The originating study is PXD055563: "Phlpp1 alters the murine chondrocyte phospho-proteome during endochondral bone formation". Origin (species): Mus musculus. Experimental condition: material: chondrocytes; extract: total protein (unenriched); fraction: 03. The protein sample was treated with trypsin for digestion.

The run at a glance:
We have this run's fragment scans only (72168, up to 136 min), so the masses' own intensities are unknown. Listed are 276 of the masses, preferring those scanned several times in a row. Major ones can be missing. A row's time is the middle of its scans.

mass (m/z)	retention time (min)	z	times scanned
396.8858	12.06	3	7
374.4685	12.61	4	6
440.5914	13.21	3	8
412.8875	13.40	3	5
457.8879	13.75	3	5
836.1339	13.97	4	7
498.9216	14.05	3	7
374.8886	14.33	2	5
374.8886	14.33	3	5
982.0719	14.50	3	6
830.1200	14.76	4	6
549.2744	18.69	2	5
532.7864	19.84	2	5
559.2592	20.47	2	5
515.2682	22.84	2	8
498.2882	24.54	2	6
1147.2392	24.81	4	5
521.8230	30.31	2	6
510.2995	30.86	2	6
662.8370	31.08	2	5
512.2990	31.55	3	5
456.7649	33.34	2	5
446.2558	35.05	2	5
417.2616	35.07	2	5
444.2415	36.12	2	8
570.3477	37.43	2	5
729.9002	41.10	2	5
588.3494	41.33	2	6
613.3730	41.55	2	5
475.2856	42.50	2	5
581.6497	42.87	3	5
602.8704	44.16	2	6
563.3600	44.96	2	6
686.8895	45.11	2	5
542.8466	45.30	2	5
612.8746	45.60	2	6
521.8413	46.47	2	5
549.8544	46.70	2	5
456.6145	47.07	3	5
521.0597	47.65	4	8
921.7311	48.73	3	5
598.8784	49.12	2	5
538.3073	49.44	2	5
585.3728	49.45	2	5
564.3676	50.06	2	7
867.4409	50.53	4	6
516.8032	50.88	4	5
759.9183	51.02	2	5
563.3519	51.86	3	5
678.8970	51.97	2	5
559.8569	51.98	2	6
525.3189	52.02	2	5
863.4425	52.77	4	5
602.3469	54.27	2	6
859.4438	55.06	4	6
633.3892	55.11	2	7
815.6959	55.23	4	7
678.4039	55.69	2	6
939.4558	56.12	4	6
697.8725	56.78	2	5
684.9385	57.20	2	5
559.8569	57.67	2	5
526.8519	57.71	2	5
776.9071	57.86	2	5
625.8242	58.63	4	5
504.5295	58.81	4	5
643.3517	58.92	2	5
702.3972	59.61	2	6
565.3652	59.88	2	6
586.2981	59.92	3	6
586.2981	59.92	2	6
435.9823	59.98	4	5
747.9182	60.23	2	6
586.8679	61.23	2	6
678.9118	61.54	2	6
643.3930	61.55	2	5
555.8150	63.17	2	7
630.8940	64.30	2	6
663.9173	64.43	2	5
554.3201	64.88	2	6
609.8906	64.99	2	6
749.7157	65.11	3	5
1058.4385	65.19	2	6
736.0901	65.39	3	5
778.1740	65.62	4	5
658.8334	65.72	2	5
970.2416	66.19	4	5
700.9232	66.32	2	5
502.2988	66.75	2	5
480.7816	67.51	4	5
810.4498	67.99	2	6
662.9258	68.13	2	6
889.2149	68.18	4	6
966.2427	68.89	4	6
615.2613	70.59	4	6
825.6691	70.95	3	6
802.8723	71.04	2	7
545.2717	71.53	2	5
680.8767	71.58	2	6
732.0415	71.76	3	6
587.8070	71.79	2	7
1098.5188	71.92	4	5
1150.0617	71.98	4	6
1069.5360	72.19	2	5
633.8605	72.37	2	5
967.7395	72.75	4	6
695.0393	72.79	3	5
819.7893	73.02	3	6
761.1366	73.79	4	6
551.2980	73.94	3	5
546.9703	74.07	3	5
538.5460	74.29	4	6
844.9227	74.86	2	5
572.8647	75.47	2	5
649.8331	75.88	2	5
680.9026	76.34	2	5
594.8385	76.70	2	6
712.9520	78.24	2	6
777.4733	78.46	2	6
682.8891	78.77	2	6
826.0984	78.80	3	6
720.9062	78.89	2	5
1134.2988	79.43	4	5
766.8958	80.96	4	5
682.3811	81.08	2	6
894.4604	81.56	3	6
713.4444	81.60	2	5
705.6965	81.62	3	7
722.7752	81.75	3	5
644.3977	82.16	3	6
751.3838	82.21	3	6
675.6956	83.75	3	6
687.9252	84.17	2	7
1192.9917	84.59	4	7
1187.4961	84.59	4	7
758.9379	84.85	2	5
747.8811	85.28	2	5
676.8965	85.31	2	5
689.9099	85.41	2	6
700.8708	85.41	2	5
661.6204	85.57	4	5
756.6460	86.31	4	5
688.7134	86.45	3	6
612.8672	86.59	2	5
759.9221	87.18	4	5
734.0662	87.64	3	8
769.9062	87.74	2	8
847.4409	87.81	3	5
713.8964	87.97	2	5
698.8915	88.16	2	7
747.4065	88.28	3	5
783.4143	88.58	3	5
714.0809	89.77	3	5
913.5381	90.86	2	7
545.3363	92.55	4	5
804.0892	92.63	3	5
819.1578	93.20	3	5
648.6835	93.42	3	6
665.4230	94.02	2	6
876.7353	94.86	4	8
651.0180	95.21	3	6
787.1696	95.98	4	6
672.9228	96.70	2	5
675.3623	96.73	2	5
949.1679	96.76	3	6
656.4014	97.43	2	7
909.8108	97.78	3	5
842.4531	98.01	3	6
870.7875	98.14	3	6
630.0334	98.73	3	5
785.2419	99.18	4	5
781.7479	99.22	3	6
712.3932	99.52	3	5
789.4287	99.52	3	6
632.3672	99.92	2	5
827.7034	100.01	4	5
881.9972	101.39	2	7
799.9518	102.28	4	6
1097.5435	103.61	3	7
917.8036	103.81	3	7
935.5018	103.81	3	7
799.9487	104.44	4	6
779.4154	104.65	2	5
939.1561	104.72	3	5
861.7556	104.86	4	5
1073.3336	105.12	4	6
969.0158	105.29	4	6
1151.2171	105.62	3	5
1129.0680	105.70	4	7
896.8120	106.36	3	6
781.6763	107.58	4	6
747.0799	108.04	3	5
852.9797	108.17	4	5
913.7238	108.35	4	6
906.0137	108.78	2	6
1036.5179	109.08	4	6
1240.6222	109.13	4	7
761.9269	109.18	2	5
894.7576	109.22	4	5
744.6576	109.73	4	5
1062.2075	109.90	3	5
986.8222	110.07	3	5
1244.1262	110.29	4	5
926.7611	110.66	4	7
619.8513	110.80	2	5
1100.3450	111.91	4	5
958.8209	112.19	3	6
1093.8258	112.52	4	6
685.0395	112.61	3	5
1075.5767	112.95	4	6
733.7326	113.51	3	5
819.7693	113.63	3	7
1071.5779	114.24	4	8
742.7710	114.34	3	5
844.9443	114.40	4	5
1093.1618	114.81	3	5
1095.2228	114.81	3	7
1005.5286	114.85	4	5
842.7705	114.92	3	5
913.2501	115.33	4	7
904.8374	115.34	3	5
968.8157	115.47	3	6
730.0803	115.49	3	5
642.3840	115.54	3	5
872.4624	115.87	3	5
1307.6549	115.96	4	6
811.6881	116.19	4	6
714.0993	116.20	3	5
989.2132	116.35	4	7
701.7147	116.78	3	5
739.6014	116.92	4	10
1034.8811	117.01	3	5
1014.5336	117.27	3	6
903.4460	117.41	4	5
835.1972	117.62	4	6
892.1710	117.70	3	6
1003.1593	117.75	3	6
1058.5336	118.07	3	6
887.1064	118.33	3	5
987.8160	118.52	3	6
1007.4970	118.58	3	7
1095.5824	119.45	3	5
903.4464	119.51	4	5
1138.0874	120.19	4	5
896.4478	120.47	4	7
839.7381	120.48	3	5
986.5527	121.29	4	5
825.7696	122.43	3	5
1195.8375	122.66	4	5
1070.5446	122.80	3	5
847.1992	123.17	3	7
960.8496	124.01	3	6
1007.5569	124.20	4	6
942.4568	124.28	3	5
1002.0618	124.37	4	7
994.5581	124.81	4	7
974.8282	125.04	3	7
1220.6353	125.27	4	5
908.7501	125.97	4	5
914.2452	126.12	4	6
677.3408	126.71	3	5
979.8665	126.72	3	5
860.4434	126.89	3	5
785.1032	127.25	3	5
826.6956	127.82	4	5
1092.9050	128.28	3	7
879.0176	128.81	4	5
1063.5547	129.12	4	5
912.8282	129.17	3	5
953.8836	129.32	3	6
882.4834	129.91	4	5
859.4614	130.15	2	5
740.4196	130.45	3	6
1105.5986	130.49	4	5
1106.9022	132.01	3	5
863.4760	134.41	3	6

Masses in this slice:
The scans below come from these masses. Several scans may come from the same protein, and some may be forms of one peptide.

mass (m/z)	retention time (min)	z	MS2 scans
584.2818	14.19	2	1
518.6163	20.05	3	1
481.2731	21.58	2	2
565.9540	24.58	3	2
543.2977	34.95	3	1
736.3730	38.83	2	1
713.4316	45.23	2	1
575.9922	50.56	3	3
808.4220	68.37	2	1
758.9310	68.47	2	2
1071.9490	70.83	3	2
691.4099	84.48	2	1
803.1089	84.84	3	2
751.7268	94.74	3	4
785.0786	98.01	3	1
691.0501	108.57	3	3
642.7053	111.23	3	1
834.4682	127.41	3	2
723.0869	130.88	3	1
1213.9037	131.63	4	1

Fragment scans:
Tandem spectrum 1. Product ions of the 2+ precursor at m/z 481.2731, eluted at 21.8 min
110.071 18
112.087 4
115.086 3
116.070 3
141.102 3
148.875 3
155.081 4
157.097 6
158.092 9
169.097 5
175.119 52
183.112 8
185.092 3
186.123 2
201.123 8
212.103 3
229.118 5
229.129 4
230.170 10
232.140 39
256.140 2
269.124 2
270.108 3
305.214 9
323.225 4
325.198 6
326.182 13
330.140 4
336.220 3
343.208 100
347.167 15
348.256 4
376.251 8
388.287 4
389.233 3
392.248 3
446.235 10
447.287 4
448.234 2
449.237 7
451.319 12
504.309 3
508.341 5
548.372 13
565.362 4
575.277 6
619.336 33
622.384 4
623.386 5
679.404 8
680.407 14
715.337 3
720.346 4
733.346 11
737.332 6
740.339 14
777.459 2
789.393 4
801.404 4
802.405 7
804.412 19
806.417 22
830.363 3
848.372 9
Assignment: no reliable match

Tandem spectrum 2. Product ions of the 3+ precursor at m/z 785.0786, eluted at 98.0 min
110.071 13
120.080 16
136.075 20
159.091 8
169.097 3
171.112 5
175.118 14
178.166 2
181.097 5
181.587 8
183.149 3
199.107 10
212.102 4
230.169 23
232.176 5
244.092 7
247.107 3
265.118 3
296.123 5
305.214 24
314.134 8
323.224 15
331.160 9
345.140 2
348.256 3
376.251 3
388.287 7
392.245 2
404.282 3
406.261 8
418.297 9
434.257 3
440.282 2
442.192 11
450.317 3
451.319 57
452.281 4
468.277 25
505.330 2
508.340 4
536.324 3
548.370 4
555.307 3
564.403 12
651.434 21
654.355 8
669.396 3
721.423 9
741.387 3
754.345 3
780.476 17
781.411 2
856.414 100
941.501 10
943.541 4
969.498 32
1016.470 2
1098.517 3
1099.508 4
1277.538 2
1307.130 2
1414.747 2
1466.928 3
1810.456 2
Assignment: (+304.21)-YWSDIPTDQYESLK(+304.21)
Probability correct: 99%
Lower-ranked matches: none found
From: Importin-13 (Ipo13, Q8K0C1)
Ion assignments:
- b4, 856.414
- y1, 451.319
- b5, 969.498
- b1, 468.277
- cleaved tag, 305.214
- y3, 651.434
- imm. Y, 136.075
- y4, 780.476
- y2, 564.403
- internal-PTDQ, 442.192
- a5, 941.501
- internal-PT, 199.107
- internal-PTD, 314.134
- imm. W, 159.091
- b2, 654.355
- internal-DQ, 244.092
- internal-PT-H2O, 181.097
- internal-PT-CO, 171.112
- internal-PTD-H2O, 296.123
- y5, 943.541
- b3, 741.387
- a1, 440.282
- internal-TDQ, 345.140

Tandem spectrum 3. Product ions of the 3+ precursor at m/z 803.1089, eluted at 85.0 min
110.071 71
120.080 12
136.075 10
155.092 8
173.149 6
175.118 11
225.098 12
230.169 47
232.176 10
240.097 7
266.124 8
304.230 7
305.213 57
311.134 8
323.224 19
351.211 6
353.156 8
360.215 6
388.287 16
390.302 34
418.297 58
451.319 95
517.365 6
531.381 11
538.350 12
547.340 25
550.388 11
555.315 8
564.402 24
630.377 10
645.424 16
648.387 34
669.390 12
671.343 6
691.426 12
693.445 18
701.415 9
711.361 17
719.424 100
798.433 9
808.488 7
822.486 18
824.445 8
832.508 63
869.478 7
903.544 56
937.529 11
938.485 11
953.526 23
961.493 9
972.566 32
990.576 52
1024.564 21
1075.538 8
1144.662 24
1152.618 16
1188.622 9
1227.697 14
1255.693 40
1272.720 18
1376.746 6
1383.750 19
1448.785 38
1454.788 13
Assignment: (+304.21)-LETAIASHQQAMEELK(+304.21)
Probability correct: 99%
Lower-ranked matches: none found
From: CAP-Gly domain-containing linker protein 1 (Clip1, Q922J3)
Ion assignments:
- b4, 719.424
- y1, 451.319
- imm. H, 110.071
- b5, 832.508
- b1, 418.297
- cleaved tag, 305.213
- b6, 903.544
- b7, 990.576
- b9, 1255.693
- b3, 648.387
- a1, 390.302
- b7-H2O, 972.566
- b2, 547.340
- y2, 564.402
- y5, 953.526
- y6, 1024.564
- b10, 1383.750
- y4, 822.486
- y3, 693.445
- y7, 1152.618
- a9, 1227.697
- b11, 1454.788
- internal-SH, 225.098
- a4, 691.426
- b3-H2O, 630.377
- b4-H2O, 701.415
- internal-HQ, 266.124
- internal-SHQ, 353.156
- b8-H2O++, 555.315

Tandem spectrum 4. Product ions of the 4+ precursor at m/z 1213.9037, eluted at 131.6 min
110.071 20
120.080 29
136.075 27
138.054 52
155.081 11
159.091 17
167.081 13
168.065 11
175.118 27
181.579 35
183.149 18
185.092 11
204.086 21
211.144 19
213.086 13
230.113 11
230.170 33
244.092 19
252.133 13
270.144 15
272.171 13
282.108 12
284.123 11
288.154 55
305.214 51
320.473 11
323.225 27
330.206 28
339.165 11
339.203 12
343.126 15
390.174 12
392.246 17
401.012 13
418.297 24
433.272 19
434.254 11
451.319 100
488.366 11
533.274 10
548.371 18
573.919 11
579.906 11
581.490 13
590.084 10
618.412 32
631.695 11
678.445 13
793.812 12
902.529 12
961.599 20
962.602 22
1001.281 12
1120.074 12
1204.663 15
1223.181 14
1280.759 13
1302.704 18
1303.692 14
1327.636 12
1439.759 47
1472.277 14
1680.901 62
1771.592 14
Assignment: (+304.21)-SLLPADC(+57.02)QIHLQPQLIPPNMEEYMN(+0.98)GLLSAVLPSVLNK(+304.21)
Probability correct: 50%
Lower-ranked matches: (+304.21)-SLLPADC(+57.02)QIHLQPQLIPPN(+0.98)MEEYMNGLLSAVLPSVLNK(+304.21) (confidence 10%)
From: Mini-chromosome maintenance complex-binding protein (Mcmbp, Q8R3C0), if the peptide is right
Ion assignments (top candidate):
- y1, 451.319
- b12, 1680.901
- cleaved tag, 305.214
- b10, 1439.759
- b3, 618.412
- imm. Y, 136.075
- y6 M+1, 962.602
- imm. H, 110.071
- y6, 961.599
- b9, 1302.704
- b1, 392.246
- y3, 678.445
- internal-LQP, 339.203
- internal-PAD, 284.123

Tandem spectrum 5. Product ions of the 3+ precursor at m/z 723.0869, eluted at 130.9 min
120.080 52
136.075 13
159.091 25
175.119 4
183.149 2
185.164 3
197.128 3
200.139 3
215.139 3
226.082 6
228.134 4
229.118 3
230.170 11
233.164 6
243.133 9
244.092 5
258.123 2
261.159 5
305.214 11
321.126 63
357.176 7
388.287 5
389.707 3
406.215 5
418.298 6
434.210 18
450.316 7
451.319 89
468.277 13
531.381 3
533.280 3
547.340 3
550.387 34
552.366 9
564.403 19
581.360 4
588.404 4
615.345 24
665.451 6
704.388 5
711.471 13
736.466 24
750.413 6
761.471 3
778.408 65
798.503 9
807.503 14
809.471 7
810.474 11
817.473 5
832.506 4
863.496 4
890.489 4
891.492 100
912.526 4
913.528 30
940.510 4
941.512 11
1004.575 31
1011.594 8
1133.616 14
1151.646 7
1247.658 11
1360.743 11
Assignment: (+304.21)-YFYLLENIAWVK(+304.21)
Probability correct: 60%
Lower-ranked matches: (+304.21)-YFYLLENLAWVK(+304.21) (confidence 40%)
The sequence fits with Ile and with Leu.
From: Sister chromatid cohesion protein PDS5 homolog B (Pds5b, Q4VA53) (or a close relative)
Ion assignments (top candidate):
- b4, 891.492
- y1, 451.319
- b3, 778.408
- imm. F, 120.080
- y2, 550.387
- b5, 1004.575
- imm. W, 159.091
- y3, 736.466
- b2, 615.345
- y4, 807.503
- b6, 1133.616
- imm. Y, 136.075
- b1, 468.277
- b7, 1247.658
- b8, 1360.743
- cleaved tag, 305.214
- internal-LE, 243.133
- internal-LEN, 357.176
- a3, 750.413
- internal-EN-H2O, 226.082
- internal-EN, 244.092
- a4, 863.496
- internal-NI, 228.134
- internal-LE-CO, 215.139
- internal-NI-CO, 200.139
- internal-AW, 258.123

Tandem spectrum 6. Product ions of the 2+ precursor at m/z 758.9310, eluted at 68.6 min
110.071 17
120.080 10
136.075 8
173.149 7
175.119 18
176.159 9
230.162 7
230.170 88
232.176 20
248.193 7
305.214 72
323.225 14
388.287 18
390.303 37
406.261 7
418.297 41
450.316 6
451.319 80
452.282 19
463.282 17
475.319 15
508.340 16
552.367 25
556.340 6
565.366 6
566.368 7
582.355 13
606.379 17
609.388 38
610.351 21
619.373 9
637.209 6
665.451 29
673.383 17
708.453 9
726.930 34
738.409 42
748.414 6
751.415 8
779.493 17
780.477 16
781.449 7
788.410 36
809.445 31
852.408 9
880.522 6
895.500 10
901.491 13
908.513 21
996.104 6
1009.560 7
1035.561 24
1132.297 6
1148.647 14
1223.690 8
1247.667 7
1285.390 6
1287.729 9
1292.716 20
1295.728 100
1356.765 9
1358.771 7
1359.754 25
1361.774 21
Assignment: (+304.21)-LGM(+15.99)DDLTK(+304.21)
Probability correct: 99%
Lower-ranked matches: none found
From: Sister chromatid cohesion protein PDS5 homolog B (Pds5b, Q4VA53)
Ion assignments:
- y1, 451.319
- cleaved tag, 305.214
- b1, 418.297
- a1, 390.303
- b5-CH4SO, 788.410
- parent-CH4SO++, 726.930
- y3, 665.451
- y2, 552.367
- y7-CH4SO, 1035.561
- b4-CH4SO, 673.383
- y4, 780.477
- b2, 475.319
- b6-CH4SO, 901.491
- y5, 895.500
- b5, 852.408

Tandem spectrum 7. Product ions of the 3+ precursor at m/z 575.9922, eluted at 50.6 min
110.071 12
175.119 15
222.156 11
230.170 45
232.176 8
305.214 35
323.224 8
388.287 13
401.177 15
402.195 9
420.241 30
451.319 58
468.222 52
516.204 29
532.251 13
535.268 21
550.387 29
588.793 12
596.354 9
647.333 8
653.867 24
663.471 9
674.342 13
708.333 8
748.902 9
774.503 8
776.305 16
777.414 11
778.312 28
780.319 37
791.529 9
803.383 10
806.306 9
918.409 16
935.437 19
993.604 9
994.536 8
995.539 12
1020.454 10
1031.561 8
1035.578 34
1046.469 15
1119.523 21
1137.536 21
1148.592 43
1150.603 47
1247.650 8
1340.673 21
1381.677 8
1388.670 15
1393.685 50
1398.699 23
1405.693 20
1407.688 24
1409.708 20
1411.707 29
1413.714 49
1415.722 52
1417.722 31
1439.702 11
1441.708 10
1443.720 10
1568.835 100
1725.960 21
Assignment: (+304.21)-DDREDQLVK(+304.21)
Probability correct: 99%
Lower-ranked matches: none found
From: CAP-Gly domain-containing linker protein 1 (Clip1, Q922J3)
Ion assignments:
- y1, 451.319
- b5++, 468.222
- cleaved tag, 305.214
- b1, 420.241
- internal-DRED, 516.204
- y2, 550.387
- y8++, 653.867
- parent, 1725.960
- b2, 535.268
- b5, 935.437
- b5-NH3, 918.409
- b6-NH3, 1046.469
- internal-DRE, 401.177
- b6++, 532.251
- b3-NH3, 674.342
- b7++, 588.793
- b4-NH3, 803.383
- y3, 663.471
- y7++, 596.354
- y4, 791.529
- b4-NH3++, 402.195
- y4-NH3, 774.503

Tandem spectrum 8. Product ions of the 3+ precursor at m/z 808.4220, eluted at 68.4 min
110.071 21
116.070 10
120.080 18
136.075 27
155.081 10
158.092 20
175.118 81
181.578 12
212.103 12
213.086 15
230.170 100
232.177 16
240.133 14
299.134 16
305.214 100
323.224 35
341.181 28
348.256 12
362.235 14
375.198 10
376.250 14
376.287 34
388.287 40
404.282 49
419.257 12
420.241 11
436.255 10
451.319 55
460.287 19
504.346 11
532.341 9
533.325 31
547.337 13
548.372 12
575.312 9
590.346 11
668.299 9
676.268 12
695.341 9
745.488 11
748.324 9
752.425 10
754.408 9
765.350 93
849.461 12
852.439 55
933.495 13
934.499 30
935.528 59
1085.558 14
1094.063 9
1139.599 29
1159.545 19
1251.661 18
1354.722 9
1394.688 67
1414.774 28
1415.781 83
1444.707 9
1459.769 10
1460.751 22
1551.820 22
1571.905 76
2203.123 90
Assignment: (+304.21)-VEGFDM(+15.99)VQK(+304.21)PSNYER
Probability correct: 99%
Lower-ranked matches: none found
From: Perilipin-2 (Plin2, P43883)
Ion assignments:
- cleaved tag, 305.214
- y6, 765.350
- y1, 175.118
- b5, 852.439
- b1, 404.282
- a1, 376.287
- b2, 533.325
- imm. Y, 136.075
- y1-NH3, 158.092
- imm. F, 120.080
- internal-PSN, 299.134
- b3, 590.346
- y6-NH3, 748.324
- y5, 668.299

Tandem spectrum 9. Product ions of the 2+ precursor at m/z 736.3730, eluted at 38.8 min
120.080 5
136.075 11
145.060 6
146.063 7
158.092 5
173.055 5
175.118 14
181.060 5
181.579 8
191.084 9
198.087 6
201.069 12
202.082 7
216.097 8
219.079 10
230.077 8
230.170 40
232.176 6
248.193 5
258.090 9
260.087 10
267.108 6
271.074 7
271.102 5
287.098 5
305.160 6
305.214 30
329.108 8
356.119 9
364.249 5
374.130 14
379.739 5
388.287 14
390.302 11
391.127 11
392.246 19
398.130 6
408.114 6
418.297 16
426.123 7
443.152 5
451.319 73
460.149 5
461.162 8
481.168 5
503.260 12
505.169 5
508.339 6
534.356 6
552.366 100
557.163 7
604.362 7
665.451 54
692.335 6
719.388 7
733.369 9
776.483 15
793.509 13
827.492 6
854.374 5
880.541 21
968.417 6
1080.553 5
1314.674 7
Assignment: MSGDNSSQLTK(+304.21)
Probability correct: 99%
Lower-ranked matches: none found
From: CAP-Gly domain-containing linker protein 1 (Clip1, Q922J3)
Ion assignments:
- y2, 552.366
- y1, 451.319
- y3, 665.451
- cleaved tag, 305.214
- y5, 880.541
- y4-NH3, 776.483
- internal-SGDN, 374.130
- y4, 793.509
- b2-H2O, 201.069
- b4, 391.127
- internal-SGD, 260.087
- b2, 219.079
- a2, 191.084
- b3-H2O, 258.090
- internal-DN, 230.077
- internal-SQ, 216.097
- internal-NS, 202.082
- internal-SQ-H2O, 198.087
- internal-SG, 145.060
- y2-H2O, 534.356
- b5, 505.169
- internal-GDN, 287.098
- internal-GD, 173.055

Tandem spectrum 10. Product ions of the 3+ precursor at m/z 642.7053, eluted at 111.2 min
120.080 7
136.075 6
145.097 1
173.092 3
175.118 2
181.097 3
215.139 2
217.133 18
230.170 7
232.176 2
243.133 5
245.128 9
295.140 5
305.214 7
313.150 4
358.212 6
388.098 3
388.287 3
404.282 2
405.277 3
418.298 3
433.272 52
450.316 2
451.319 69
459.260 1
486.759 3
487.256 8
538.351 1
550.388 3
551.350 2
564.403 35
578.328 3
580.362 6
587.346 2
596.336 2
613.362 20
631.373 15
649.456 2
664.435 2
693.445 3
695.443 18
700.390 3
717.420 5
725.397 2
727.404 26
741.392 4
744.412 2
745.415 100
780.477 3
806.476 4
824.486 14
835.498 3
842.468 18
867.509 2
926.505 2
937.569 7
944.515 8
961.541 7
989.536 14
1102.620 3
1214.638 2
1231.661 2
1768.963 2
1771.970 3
Assignment: (+304.21)-QPTNPFLEMIK(+304.21)
Probability correct: 99%
Lower-ranked matches: none found
From: Sister chromatid cohesion protein PDS5 homolog B (Pds5b, Q4VA53)
Ion assignments:
- b4, 745.415
- y1, 451.319
- b1, 433.272
- y2, 564.403
- b4-H2O, 727.404
- b3-H2O, 613.362
- internal-PF-CO, 217.133
- b5, 842.468
- y3, 695.443
- b3, 631.373
- y4, 824.486
- b6, 989.536
- internal-PF, 245.128
- internal-PFLE, 487.256
- y5, 937.569
- cleaved tag, 305.214
- a6, 961.541
- imm. F, 120.080
- internal-PFL, 358.212
- internal-PTN-H2O, 295.140
- internal-LE, 243.133
- a4, 717.420
- y4-H2O, 806.476
- internal-PTN, 313.150
- a1, 405.277
- b7, 1102.620
- b8, 1231.661
- b8-NH3, 1214.638
- internal-LE-CO, 215.139

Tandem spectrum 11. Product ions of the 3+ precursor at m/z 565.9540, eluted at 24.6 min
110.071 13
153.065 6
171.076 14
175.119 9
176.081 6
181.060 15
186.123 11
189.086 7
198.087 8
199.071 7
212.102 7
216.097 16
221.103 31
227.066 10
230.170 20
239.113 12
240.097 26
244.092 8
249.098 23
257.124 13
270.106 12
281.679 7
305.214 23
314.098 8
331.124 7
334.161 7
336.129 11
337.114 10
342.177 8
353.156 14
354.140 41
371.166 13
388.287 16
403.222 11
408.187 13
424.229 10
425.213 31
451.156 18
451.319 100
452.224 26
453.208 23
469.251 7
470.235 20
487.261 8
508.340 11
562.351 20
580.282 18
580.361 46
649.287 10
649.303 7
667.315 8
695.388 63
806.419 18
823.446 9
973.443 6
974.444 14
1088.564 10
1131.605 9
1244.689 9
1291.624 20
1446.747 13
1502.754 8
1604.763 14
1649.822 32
Assignment: QQNVQSTSQDEK(+304.21)
Probability correct: 99%
Lower-ranked matches: none found
From: WASH complex subunit 4 (Washc4, Q3UMB9)
Ion assignments:
- y1, 451.319
- y3, 695.388
- y2, 580.361
- b3-NH3, 354.140
- b2-NH3, 240.097
- b4-H2O, 452.224
- b4-NH3, 453.208
- cleaved tag, 305.214
- y2-H2O, 562.351
- b4, 470.235
- y4-NH3, 806.419
- b5-H2O, 580.282
- internal-QS, 216.097
- b3-H2O, 353.156
- internal-ST-H2O, 171.076
- b3, 371.166
- b2, 257.124
- b2-H2O, 239.113
- y4-H2O++, 403.222
- y4, 823.446
- b6-H2O, 667.315
- internal-QNV, 342.177
- internal-QS-H2O, 198.087
- internal-QD, 244.092
- internal-SQD, 331.124
- y2-H2O++, 281.679
- internal-ST, 189.086

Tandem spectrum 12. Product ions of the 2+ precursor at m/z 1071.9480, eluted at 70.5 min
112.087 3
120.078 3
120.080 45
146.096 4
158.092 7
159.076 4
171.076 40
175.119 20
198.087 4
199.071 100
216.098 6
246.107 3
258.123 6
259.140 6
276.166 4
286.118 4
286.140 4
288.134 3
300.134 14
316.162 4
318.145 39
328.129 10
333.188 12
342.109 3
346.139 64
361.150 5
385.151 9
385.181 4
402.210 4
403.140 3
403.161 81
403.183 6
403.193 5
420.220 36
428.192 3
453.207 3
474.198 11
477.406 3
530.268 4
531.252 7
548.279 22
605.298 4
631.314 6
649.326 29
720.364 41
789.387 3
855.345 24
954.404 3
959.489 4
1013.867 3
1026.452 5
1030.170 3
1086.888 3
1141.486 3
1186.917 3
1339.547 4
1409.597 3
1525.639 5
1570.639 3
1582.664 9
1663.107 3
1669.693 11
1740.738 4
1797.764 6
Assignment: unknown

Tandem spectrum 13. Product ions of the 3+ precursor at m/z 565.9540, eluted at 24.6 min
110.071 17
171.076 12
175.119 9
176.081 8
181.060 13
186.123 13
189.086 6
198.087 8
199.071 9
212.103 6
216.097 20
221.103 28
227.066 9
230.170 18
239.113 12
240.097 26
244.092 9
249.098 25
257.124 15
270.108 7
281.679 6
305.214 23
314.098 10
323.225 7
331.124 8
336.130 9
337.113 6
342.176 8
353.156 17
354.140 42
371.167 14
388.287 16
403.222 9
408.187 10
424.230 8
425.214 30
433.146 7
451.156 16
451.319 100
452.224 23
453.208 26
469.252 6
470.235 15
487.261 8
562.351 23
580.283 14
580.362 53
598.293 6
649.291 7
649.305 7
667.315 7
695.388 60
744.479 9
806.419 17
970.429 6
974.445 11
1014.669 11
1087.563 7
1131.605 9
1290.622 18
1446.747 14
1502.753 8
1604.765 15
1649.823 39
Same precursor as scan 11 and at about the same time. The peaks in common include that scan's b2, b3, b4, y1, y2 and y3.
Assignment: QQNVQSTSQDEK(+304.21)
Probability correct: 99%
Lower-ranked matches: none found
From: WASH complex subunit 4 (Washc4, Q3UMB9)
Ion assignments:
- y1, 451.319
- y3, 695.388
- y2, 580.362
- b3-NH3, 354.140
- b2-NH3, 240.097
- b4-NH3, 453.208
- y2-H2O, 562.351
- cleaved tag, 305.214
- b4-H2O, 452.224
- internal-QS, 216.097
- b3-H2O, 353.156
- y4-NH3, 806.419
- b4, 470.235
- b2, 257.124
- b3, 371.167
- b5-H2O, 580.283
- internal-ST-H2O, 171.076
- b2-H2O, 239.113
- y4-H2O++, 403.222
- internal-QD, 244.092
- internal-QS-H2O, 198.087
- internal-QNV, 342.176
- internal-SQD, 331.124
- b6-H2O, 667.315
- y2-H2O++, 281.679
- b5, 598.293
- internal-ST, 189.086

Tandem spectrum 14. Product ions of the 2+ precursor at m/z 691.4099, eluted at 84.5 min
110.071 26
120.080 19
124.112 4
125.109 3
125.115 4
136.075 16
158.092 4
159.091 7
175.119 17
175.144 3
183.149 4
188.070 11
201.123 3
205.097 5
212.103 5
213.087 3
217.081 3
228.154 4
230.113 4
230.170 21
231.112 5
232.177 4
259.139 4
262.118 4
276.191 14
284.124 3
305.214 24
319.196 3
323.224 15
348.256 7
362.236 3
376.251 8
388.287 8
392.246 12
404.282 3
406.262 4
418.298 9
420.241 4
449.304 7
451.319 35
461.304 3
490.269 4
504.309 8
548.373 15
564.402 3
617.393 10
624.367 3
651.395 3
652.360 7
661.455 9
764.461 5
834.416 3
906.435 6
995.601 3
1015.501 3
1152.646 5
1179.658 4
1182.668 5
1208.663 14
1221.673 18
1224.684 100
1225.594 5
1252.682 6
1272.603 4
Assignment: (+304.21)-AQLFTQITR
Probability correct: 90%
Lower-ranked matches: none found
From: Importin-13 (Ipo13, Q8K0C1)
Ion assignments:
- cleaved tag, 305.214
- imm. F, 120.080
- y1, 175.119
- b3, 617.393
- b1, 376.251
- b2, 504.309
- a1, 348.256
- b4, 764.461
- y2-NH3, 259.139
- y1-NH3, 158.092

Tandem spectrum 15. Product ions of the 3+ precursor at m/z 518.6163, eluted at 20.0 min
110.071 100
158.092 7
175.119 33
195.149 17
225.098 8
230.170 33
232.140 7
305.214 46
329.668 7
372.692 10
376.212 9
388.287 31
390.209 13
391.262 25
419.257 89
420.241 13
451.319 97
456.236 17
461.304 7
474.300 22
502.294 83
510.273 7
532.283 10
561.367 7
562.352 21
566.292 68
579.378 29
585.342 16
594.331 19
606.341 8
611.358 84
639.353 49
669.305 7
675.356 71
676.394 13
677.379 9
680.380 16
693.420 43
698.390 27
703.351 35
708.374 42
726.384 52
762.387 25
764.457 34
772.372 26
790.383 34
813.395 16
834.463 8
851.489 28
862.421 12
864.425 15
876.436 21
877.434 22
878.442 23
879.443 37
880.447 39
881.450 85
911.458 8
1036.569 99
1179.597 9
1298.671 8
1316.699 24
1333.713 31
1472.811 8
Assignment: (+304.21)-NM(+15.99)HSANQK(+304.21)
Probability correct: 99%
Lower-ranked matches: none found
From: Perilipin-2 (Plin2, P43883)
Ion assignments:
- imm. H, 110.071
- y1, 451.319
- b1, 419.257
- b2-CH4SO, 502.294
- a3, 675.356
- b2, 566.292
- b4-CH4SO, 726.384
- b3-CH4SO, 639.353
- cleaved tag, 305.214
- y3, 693.420
- b3, 703.351
- y4, 764.457
- b4, 790.383
- y2, 579.378
- y5, 851.489
- b4-H2O, 772.372
- a1, 391.262
- a4, 762.387
- y2-NH3, 562.352
- y3-NH3, 676.394
- y5-NH3, 834.463
- b6-CH4SO, 911.458
- y2-H2O, 561.367

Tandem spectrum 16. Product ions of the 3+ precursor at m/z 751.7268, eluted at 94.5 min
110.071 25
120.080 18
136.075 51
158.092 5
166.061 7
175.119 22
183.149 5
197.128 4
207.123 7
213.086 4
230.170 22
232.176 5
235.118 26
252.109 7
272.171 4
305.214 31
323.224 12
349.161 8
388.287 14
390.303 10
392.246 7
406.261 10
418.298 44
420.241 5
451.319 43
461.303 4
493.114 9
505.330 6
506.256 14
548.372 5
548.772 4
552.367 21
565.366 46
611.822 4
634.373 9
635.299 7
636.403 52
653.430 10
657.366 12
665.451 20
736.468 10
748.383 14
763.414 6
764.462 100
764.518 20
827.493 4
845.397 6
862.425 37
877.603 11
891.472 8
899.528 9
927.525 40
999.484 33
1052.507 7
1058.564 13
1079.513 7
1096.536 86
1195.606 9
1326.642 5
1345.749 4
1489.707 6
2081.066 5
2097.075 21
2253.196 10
Assignment: (+304.21)-IFAQYMVPHNLETTER
Probability correct: 99%
Lower-ranked matches: none found
From: Sister chromatid cohesion protein PDS5 homolog B (Pds5b, Q4VA53)
Ion assignments:
- b4, 764.462
- y9, 1096.536
- b3, 636.403
- imm. Y, 136.075
- b2, 565.366
- b1, 418.298
- b5, 927.525
- y7, 862.425
- y8, 999.484
- cleaved tag, 305.214
- internal-PH, 235.118
- imm. H, 110.071
- y1, 175.119
- imm. F, 120.080
- y6, 748.383
- y4, 506.256
- b6, 1058.564
- a4, 736.468
- a1, 390.303
- y10, 1195.606
- a5, 899.528
- internal-PHN, 349.161
- y9-NH3, 1079.513
- internal-PH-CO, 207.123
- y5, 635.299
- internal-HN, 252.109
- y7-NH3, 845.397
- y12, 1489.707
- y11, 1326.642
- y1-NH3, 158.092
- internal-VP, 197.128
- y9++, 548.772

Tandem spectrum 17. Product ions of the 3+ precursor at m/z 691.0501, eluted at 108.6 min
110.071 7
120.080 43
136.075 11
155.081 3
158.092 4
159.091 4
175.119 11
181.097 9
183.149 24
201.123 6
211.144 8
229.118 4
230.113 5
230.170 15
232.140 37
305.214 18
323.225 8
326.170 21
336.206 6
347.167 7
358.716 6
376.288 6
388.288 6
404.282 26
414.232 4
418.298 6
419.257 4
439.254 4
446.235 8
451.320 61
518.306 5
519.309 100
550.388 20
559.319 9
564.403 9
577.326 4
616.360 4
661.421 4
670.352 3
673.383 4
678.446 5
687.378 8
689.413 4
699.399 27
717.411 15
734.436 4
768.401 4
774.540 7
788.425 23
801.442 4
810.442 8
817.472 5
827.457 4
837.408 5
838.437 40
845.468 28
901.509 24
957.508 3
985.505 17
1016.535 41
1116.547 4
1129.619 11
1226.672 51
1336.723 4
Assignment: (+304.21)-VDPTQPIDLTQLVN(+0.98)GR
Probability correct: 99%
Lower-ranked matches: none found
From: Large ribosomal subunit protein uL15m (Mrpl15, Q9CPR5)
Ion assignments:
- b2, 519.309
- y11, 1226.672
- y9, 1016.535
- y2, 232.140
- b5, 845.468
- b4-H2O, 699.399
- b1, 404.282
- internal-PI-CO, 183.149
- y8, 901.509
- y7, 788.425
- internal-PID, 326.170
- cleaved tag, 305.214
- b4, 717.411
- y1, 175.119
- y10, 1129.619
- y5, 559.319
- y4, 446.235
- internal-PI, 211.144
- y6, 687.378
- y3, 347.167
- a1, 376.288
- internal-ID-CO, 201.123
- a5, 817.472
- internal-TQ, 230.113
- b5-H2O, 827.457
- b3, 616.360
- a4, 689.413
- y14-NH3++, 768.401
- y1-NH3, 158.092
- internal-PIDL, 439.254
- internal-ID, 229.118
- y12-H2O, 1336.723
- y6-NH3, 670.352

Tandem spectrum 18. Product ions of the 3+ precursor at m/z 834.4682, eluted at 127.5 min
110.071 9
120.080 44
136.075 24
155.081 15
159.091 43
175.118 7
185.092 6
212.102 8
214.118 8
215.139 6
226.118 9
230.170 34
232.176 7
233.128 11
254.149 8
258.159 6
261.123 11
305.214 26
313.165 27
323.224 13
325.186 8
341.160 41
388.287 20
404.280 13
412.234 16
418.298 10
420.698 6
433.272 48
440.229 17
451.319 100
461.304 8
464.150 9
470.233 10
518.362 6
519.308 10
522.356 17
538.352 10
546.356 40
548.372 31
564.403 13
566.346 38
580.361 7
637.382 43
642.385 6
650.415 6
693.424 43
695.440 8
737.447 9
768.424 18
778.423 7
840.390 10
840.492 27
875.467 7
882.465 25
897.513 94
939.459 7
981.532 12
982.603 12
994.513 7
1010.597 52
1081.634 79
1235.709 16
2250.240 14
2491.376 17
Assignment: (+304.21)-QIFFGLAPGWVVNMADK(+304.21)
Probability correct: 99%
Lower-ranked matches: none found
From: Large ribosomal subunit protein uL15m (Mrpl15, Q9CPR5)
Ion assignments:
- y1, 451.319
- b5, 897.513
- b7, 1081.634
- b6, 1010.597
- b1, 433.272
- imm. F, 120.080
- y3, 637.382
- imm. W, 159.091
- b3, 693.424
- internal-PGW, 341.160
- b2, 546.356
- y2, 566.346
- b4, 840.492
- cleaved tag, 305.214
- y5, 882.465
- y4, 768.424
- internal-PGWV, 440.229
- b9, 1235.709
- internal-PG, 155.081
- a6, 982.603
- y6, 981.532
- internal-APG, 226.118
- internal-VN, 214.118
- a2, 518.362

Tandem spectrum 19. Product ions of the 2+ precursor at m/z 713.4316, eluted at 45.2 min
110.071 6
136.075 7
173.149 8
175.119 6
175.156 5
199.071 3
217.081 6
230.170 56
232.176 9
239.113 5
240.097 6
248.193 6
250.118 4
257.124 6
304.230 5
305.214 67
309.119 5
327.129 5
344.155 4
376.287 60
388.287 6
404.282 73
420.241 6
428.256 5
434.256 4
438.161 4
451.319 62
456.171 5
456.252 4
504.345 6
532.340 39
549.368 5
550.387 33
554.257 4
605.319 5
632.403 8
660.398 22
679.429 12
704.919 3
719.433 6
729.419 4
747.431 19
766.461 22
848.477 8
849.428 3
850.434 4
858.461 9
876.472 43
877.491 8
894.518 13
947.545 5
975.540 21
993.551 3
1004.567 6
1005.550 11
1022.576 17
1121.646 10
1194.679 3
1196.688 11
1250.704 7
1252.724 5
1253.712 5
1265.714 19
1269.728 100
Assignment: (+304.21)-VQQSEVK(+304.21)
Probability correct: 99%
Lower-ranked matches: none found
From: Perilipin-2 (Plin2, P43883)
Ion assignments:
- b1, 404.282
- cleaved tag, 305.214
- y1, 451.319
- a1, 376.287
- b5, 876.472
- b2, 532.340
- y2, 550.387
- y4, 766.461
- b3, 660.398
- b6, 975.540
- b4, 747.431
- y6, 1022.576
- y5, 894.518
- y3, 679.429
- y6-NH3, 1005.550
- b5-H2O, 858.461
- a3, 632.403
- a5, 848.477
- y5-NH3, 877.491
- a2, 504.345
- y6-H2O, 1004.567
- a4, 719.433
- internal-QQ, 257.124
- internal-SE, 217.081
- a6, 947.545
- internal-QQS, 344.155
- b4-H2O, 729.419
- parent-NH3++, 704.919
- internal-SE-H2O, 199.071

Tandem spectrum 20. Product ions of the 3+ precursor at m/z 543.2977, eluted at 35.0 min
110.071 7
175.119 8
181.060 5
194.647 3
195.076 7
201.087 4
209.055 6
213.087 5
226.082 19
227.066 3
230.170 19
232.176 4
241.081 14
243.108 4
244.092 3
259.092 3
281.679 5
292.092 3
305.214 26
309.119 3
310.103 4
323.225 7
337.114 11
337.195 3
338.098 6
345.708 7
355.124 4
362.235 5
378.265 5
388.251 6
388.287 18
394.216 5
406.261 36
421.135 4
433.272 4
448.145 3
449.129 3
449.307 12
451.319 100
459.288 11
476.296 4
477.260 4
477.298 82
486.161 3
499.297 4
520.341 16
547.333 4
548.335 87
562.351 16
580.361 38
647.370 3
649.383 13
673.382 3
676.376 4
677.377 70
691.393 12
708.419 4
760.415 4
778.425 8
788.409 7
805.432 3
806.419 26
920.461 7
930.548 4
Assignment: (+304.21)-TAAEENQEK(+304.21)
Probability correct: 99%
Lower-ranked matches: none found
From: WASH complex subunit 4 (Washc4, Q3UMB9)
Ion assignments:
- y1, 451.319
- b3, 548.335
- b2, 477.298
- b4, 677.377
- y2, 580.361
- b1, 406.261
- b5, 806.419
- cleaved tag, 305.214
- internal-EN-H2O, 226.082
- a3, 520.341
- y2-H2O, 562.351
- internal-EE-H2O, 241.081
- a4, 649.383
- a2, 449.307
- y3-NH3, 691.393
- b2-H2O, 459.288
- a5, 778.425
- b5-H2O, 788.409
- y3-H2O++, 345.708
- b6, 920.461
- a1, 378.265
- y2-H2O++, 281.679
- y3, 708.419
- internal-NQ, 243.108
- internal-AE, 201.087
- internal-EN, 244.092
- y4-NH3, 805.432
- internal-EE, 259.092

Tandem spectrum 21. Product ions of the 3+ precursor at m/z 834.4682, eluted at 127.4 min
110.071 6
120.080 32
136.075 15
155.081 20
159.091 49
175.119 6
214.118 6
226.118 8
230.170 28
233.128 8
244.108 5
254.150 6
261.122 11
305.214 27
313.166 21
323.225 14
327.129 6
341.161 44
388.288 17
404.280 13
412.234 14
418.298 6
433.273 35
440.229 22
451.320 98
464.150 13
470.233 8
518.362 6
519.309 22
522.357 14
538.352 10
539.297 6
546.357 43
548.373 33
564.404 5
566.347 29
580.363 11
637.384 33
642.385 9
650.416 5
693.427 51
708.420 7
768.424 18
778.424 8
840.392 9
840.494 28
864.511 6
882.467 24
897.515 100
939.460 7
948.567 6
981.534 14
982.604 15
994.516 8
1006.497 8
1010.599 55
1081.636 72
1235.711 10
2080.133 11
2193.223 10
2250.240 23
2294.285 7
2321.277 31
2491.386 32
The same precursor as scan 18 and at about the same time. Recurring here: that scan's b7, b9, y1, y2, y3, y4, y5 and y6.
Assignment: (+304.21)-QIFFGLAPGWVVNMADK(+304.21)
Probability correct: 99%
Lower-ranked matches: none found
From: Large ribosomal subunit protein uL15m (Mrpl15, Q9CPR5)
Ion assignments:
- b5, 897.515
- y1, 451.320
- b7, 1081.636
- b6, 1010.599
- b3, 693.427
- imm. W, 159.091
- internal-PGW, 341.161
- b2, 546.357
- b1, 433.273
- y3, 637.384
- imm. F, 120.080
- y2, 566.347
- b4, 840.494
- cleaved tag, 305.214
- y5, 882.467
- internal-PGWV, 440.229
- internal-PG, 155.081
- y4, 768.424
- a6, 982.604
- y6, 981.534
- b9, 1235.711
- internal-APG, 226.118
- a2, 518.362
- internal-PGWVV, 539.297
- internal-VN, 214.118
- internal-GW, 244.108

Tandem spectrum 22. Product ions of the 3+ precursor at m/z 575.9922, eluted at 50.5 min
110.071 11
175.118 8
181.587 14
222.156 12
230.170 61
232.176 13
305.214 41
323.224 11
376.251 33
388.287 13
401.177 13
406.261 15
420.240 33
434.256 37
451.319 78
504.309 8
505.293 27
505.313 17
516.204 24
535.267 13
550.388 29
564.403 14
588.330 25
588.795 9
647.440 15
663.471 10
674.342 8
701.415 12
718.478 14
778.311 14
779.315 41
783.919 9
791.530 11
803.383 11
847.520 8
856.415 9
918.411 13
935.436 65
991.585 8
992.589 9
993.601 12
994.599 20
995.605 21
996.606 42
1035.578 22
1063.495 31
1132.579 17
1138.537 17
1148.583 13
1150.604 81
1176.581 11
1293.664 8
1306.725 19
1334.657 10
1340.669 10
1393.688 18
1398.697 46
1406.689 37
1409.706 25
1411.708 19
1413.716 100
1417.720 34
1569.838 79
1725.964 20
The same precursor as scan 7 and at about the same time. Shared peaks include scan 7's b1, b2, b5, b7++, y1, y2, y3 and y4.
Assignment: (+304.21)-DDREDQLVK(+304.21)
Probability correct: 99%
Lower-ranked matches: none found
From: CAP-Gly domain-containing linker protein 1 (Clip1, Q922J3)
Ion assignments:
- y1, 451.319
- b5, 935.436
- cleaved tag, 305.214
- b1, 420.240
- b6, 1063.495
- y2, 550.388
- internal-DRED, 516.204
- parent, 1725.964
- y8, 1306.725
- internal-DRE, 401.177
- a7, 1148.583
- b2, 535.267
- b5-NH3, 918.411
- b7, 1176.581
- b4-NH3, 803.383
- y4, 791.530
- y3, 663.471
- b7++, 588.795
- b3-NH3, 674.342

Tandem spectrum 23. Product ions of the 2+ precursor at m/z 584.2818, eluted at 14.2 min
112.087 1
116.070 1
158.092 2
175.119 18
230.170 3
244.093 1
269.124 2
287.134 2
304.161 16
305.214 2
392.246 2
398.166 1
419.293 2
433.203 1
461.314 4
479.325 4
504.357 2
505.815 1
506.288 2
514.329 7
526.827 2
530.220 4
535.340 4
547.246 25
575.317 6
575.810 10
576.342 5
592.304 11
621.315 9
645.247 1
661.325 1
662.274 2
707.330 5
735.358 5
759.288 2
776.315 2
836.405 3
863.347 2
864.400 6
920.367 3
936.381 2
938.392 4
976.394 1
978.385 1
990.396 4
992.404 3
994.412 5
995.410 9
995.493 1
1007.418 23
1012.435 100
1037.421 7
Assignment: (+304.21)-SNDNEER
Probability correct: 99%
Lower-ranked matches: none found
From: Sister chromatid cohesion protein PDS5 homolog B (Pds5b, Q4VA53)
Ion assignments:
- y4, 547.246
- y1, 175.119
- y2, 304.161
- b3, 621.315
- b5, 864.400
- b4, 735.358
- y4-NH3, 530.220
- a5, 836.405
- y1-NH3, 158.092
- y2-NH3, 287.134
- b1, 392.246
- y6, 776.315
- b2, 506.288
- cleaved tag, 305.214
- y5, 662.274
- y6-NH3, 759.288
- imm. R-NH3, 112.087
- y5-NH3, 645.247
- y3, 433.203

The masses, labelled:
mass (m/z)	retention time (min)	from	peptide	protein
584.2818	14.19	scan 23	(+304.21)-SNDNEER	Pds5b
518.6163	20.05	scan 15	(+304.21)-NM(+15.99)HSANQK(+304.21)	Plin2
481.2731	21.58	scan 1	unlabelled	-
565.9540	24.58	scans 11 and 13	QQNVQSTSQDEK(+304.21)	Washc4
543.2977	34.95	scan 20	(+304.21)-TAAEENQEK(+304.21)	Washc4
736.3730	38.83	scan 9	MSGDNSSQLTK(+304.21)	Clip1
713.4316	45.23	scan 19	(+304.21)-VQQSEVK(+304.21)	Plin2
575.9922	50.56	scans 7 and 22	(+304.21)-DDREDQLVK(+304.21)	Clip1
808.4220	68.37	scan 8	(+304.21)-VEGFDM(+15.99)VQK(+304.21)PSNYER	Plin2
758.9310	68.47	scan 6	(+304.21)-LGM(+15.99)DDLTK(+304.21)	Pds5b
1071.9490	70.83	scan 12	unlabelled	-
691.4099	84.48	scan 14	(+304.21)-AQLFTQITR	Ipo13
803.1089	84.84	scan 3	(+304.21)-LETAIASHQQAMEELK(+304.21)	Clip1
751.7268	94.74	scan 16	(+304.21)-IFAQYMVPHNLETTER	Pds5b
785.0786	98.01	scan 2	(+304.21)-YWSDIPTDQYESLK(+304.21)	Ipo13
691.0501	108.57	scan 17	(+304.21)-VDPTQPIDLTQLVN(+0.98)GR	Mrpl15
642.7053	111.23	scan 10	(+304.21)-QPTNPFLEMIK(+304.21)	Pds5b
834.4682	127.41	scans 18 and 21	(+304.21)-QIFFGLAPGWVVNMADK(+304.21)	Mrpl15
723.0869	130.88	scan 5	(+304.21)-YFYLLENIAWVK(+304.21) (I or L uncertain)	Pds5b (or a close relative)
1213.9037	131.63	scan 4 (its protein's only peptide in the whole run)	(+304.21)-SLLPADC(+57.02)QIHLQPQLIPPNMEEYMN(+0.98)GLLSAVLPSVLNK(+304.21) (only a guess)	Mcmbp, if the peptide is right (rests on one peptide)

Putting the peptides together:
- Scans 2 and 14: 2 peptides of Importin-13 (Ipo13, Q8K0C1). These scans cover residues 89-111 of its 963 residues.
- Scans 3, 7, 9 and 22: 3 peptides of CAP-Gly domain-containing linker protein 1 (Clip1, Q922J3). These scans cover residues 580-595, 866-874 and 889-899 of its 1391 residues.
- Scans 5, 6, 10, 16 and 23: 5 peptides of Sister chromatid cohesion protein PDS5 homolog B (Pds5b, Q4VA53). These scans cover residues 128-139, 283-289, 458-473, 592-602 and 1227-1234 of its 1446 residues. 1 of the peptides could also come from a close relative.
- Scans 8, 15 and 19: 3 peptides of Perilipin-2 (Plin2, P43883). These scans cover residues 203-217, 264-271 and 417-423 of its 425 residues.
- Scans 11, 13 and 20: 2 peptides of WASH complex subunit 4 (Washc4, Q3UMB9). These scans cover residues 1090-1101 and 1139-1147 of its 1173 residues.
- Scans 17, 18 and 21: 2 peptides of Large ribosomal subunit protein uL15m (Mrpl15, Q9CPR5). These scans cover residues 109-124 and 263-279 of its 295 residues.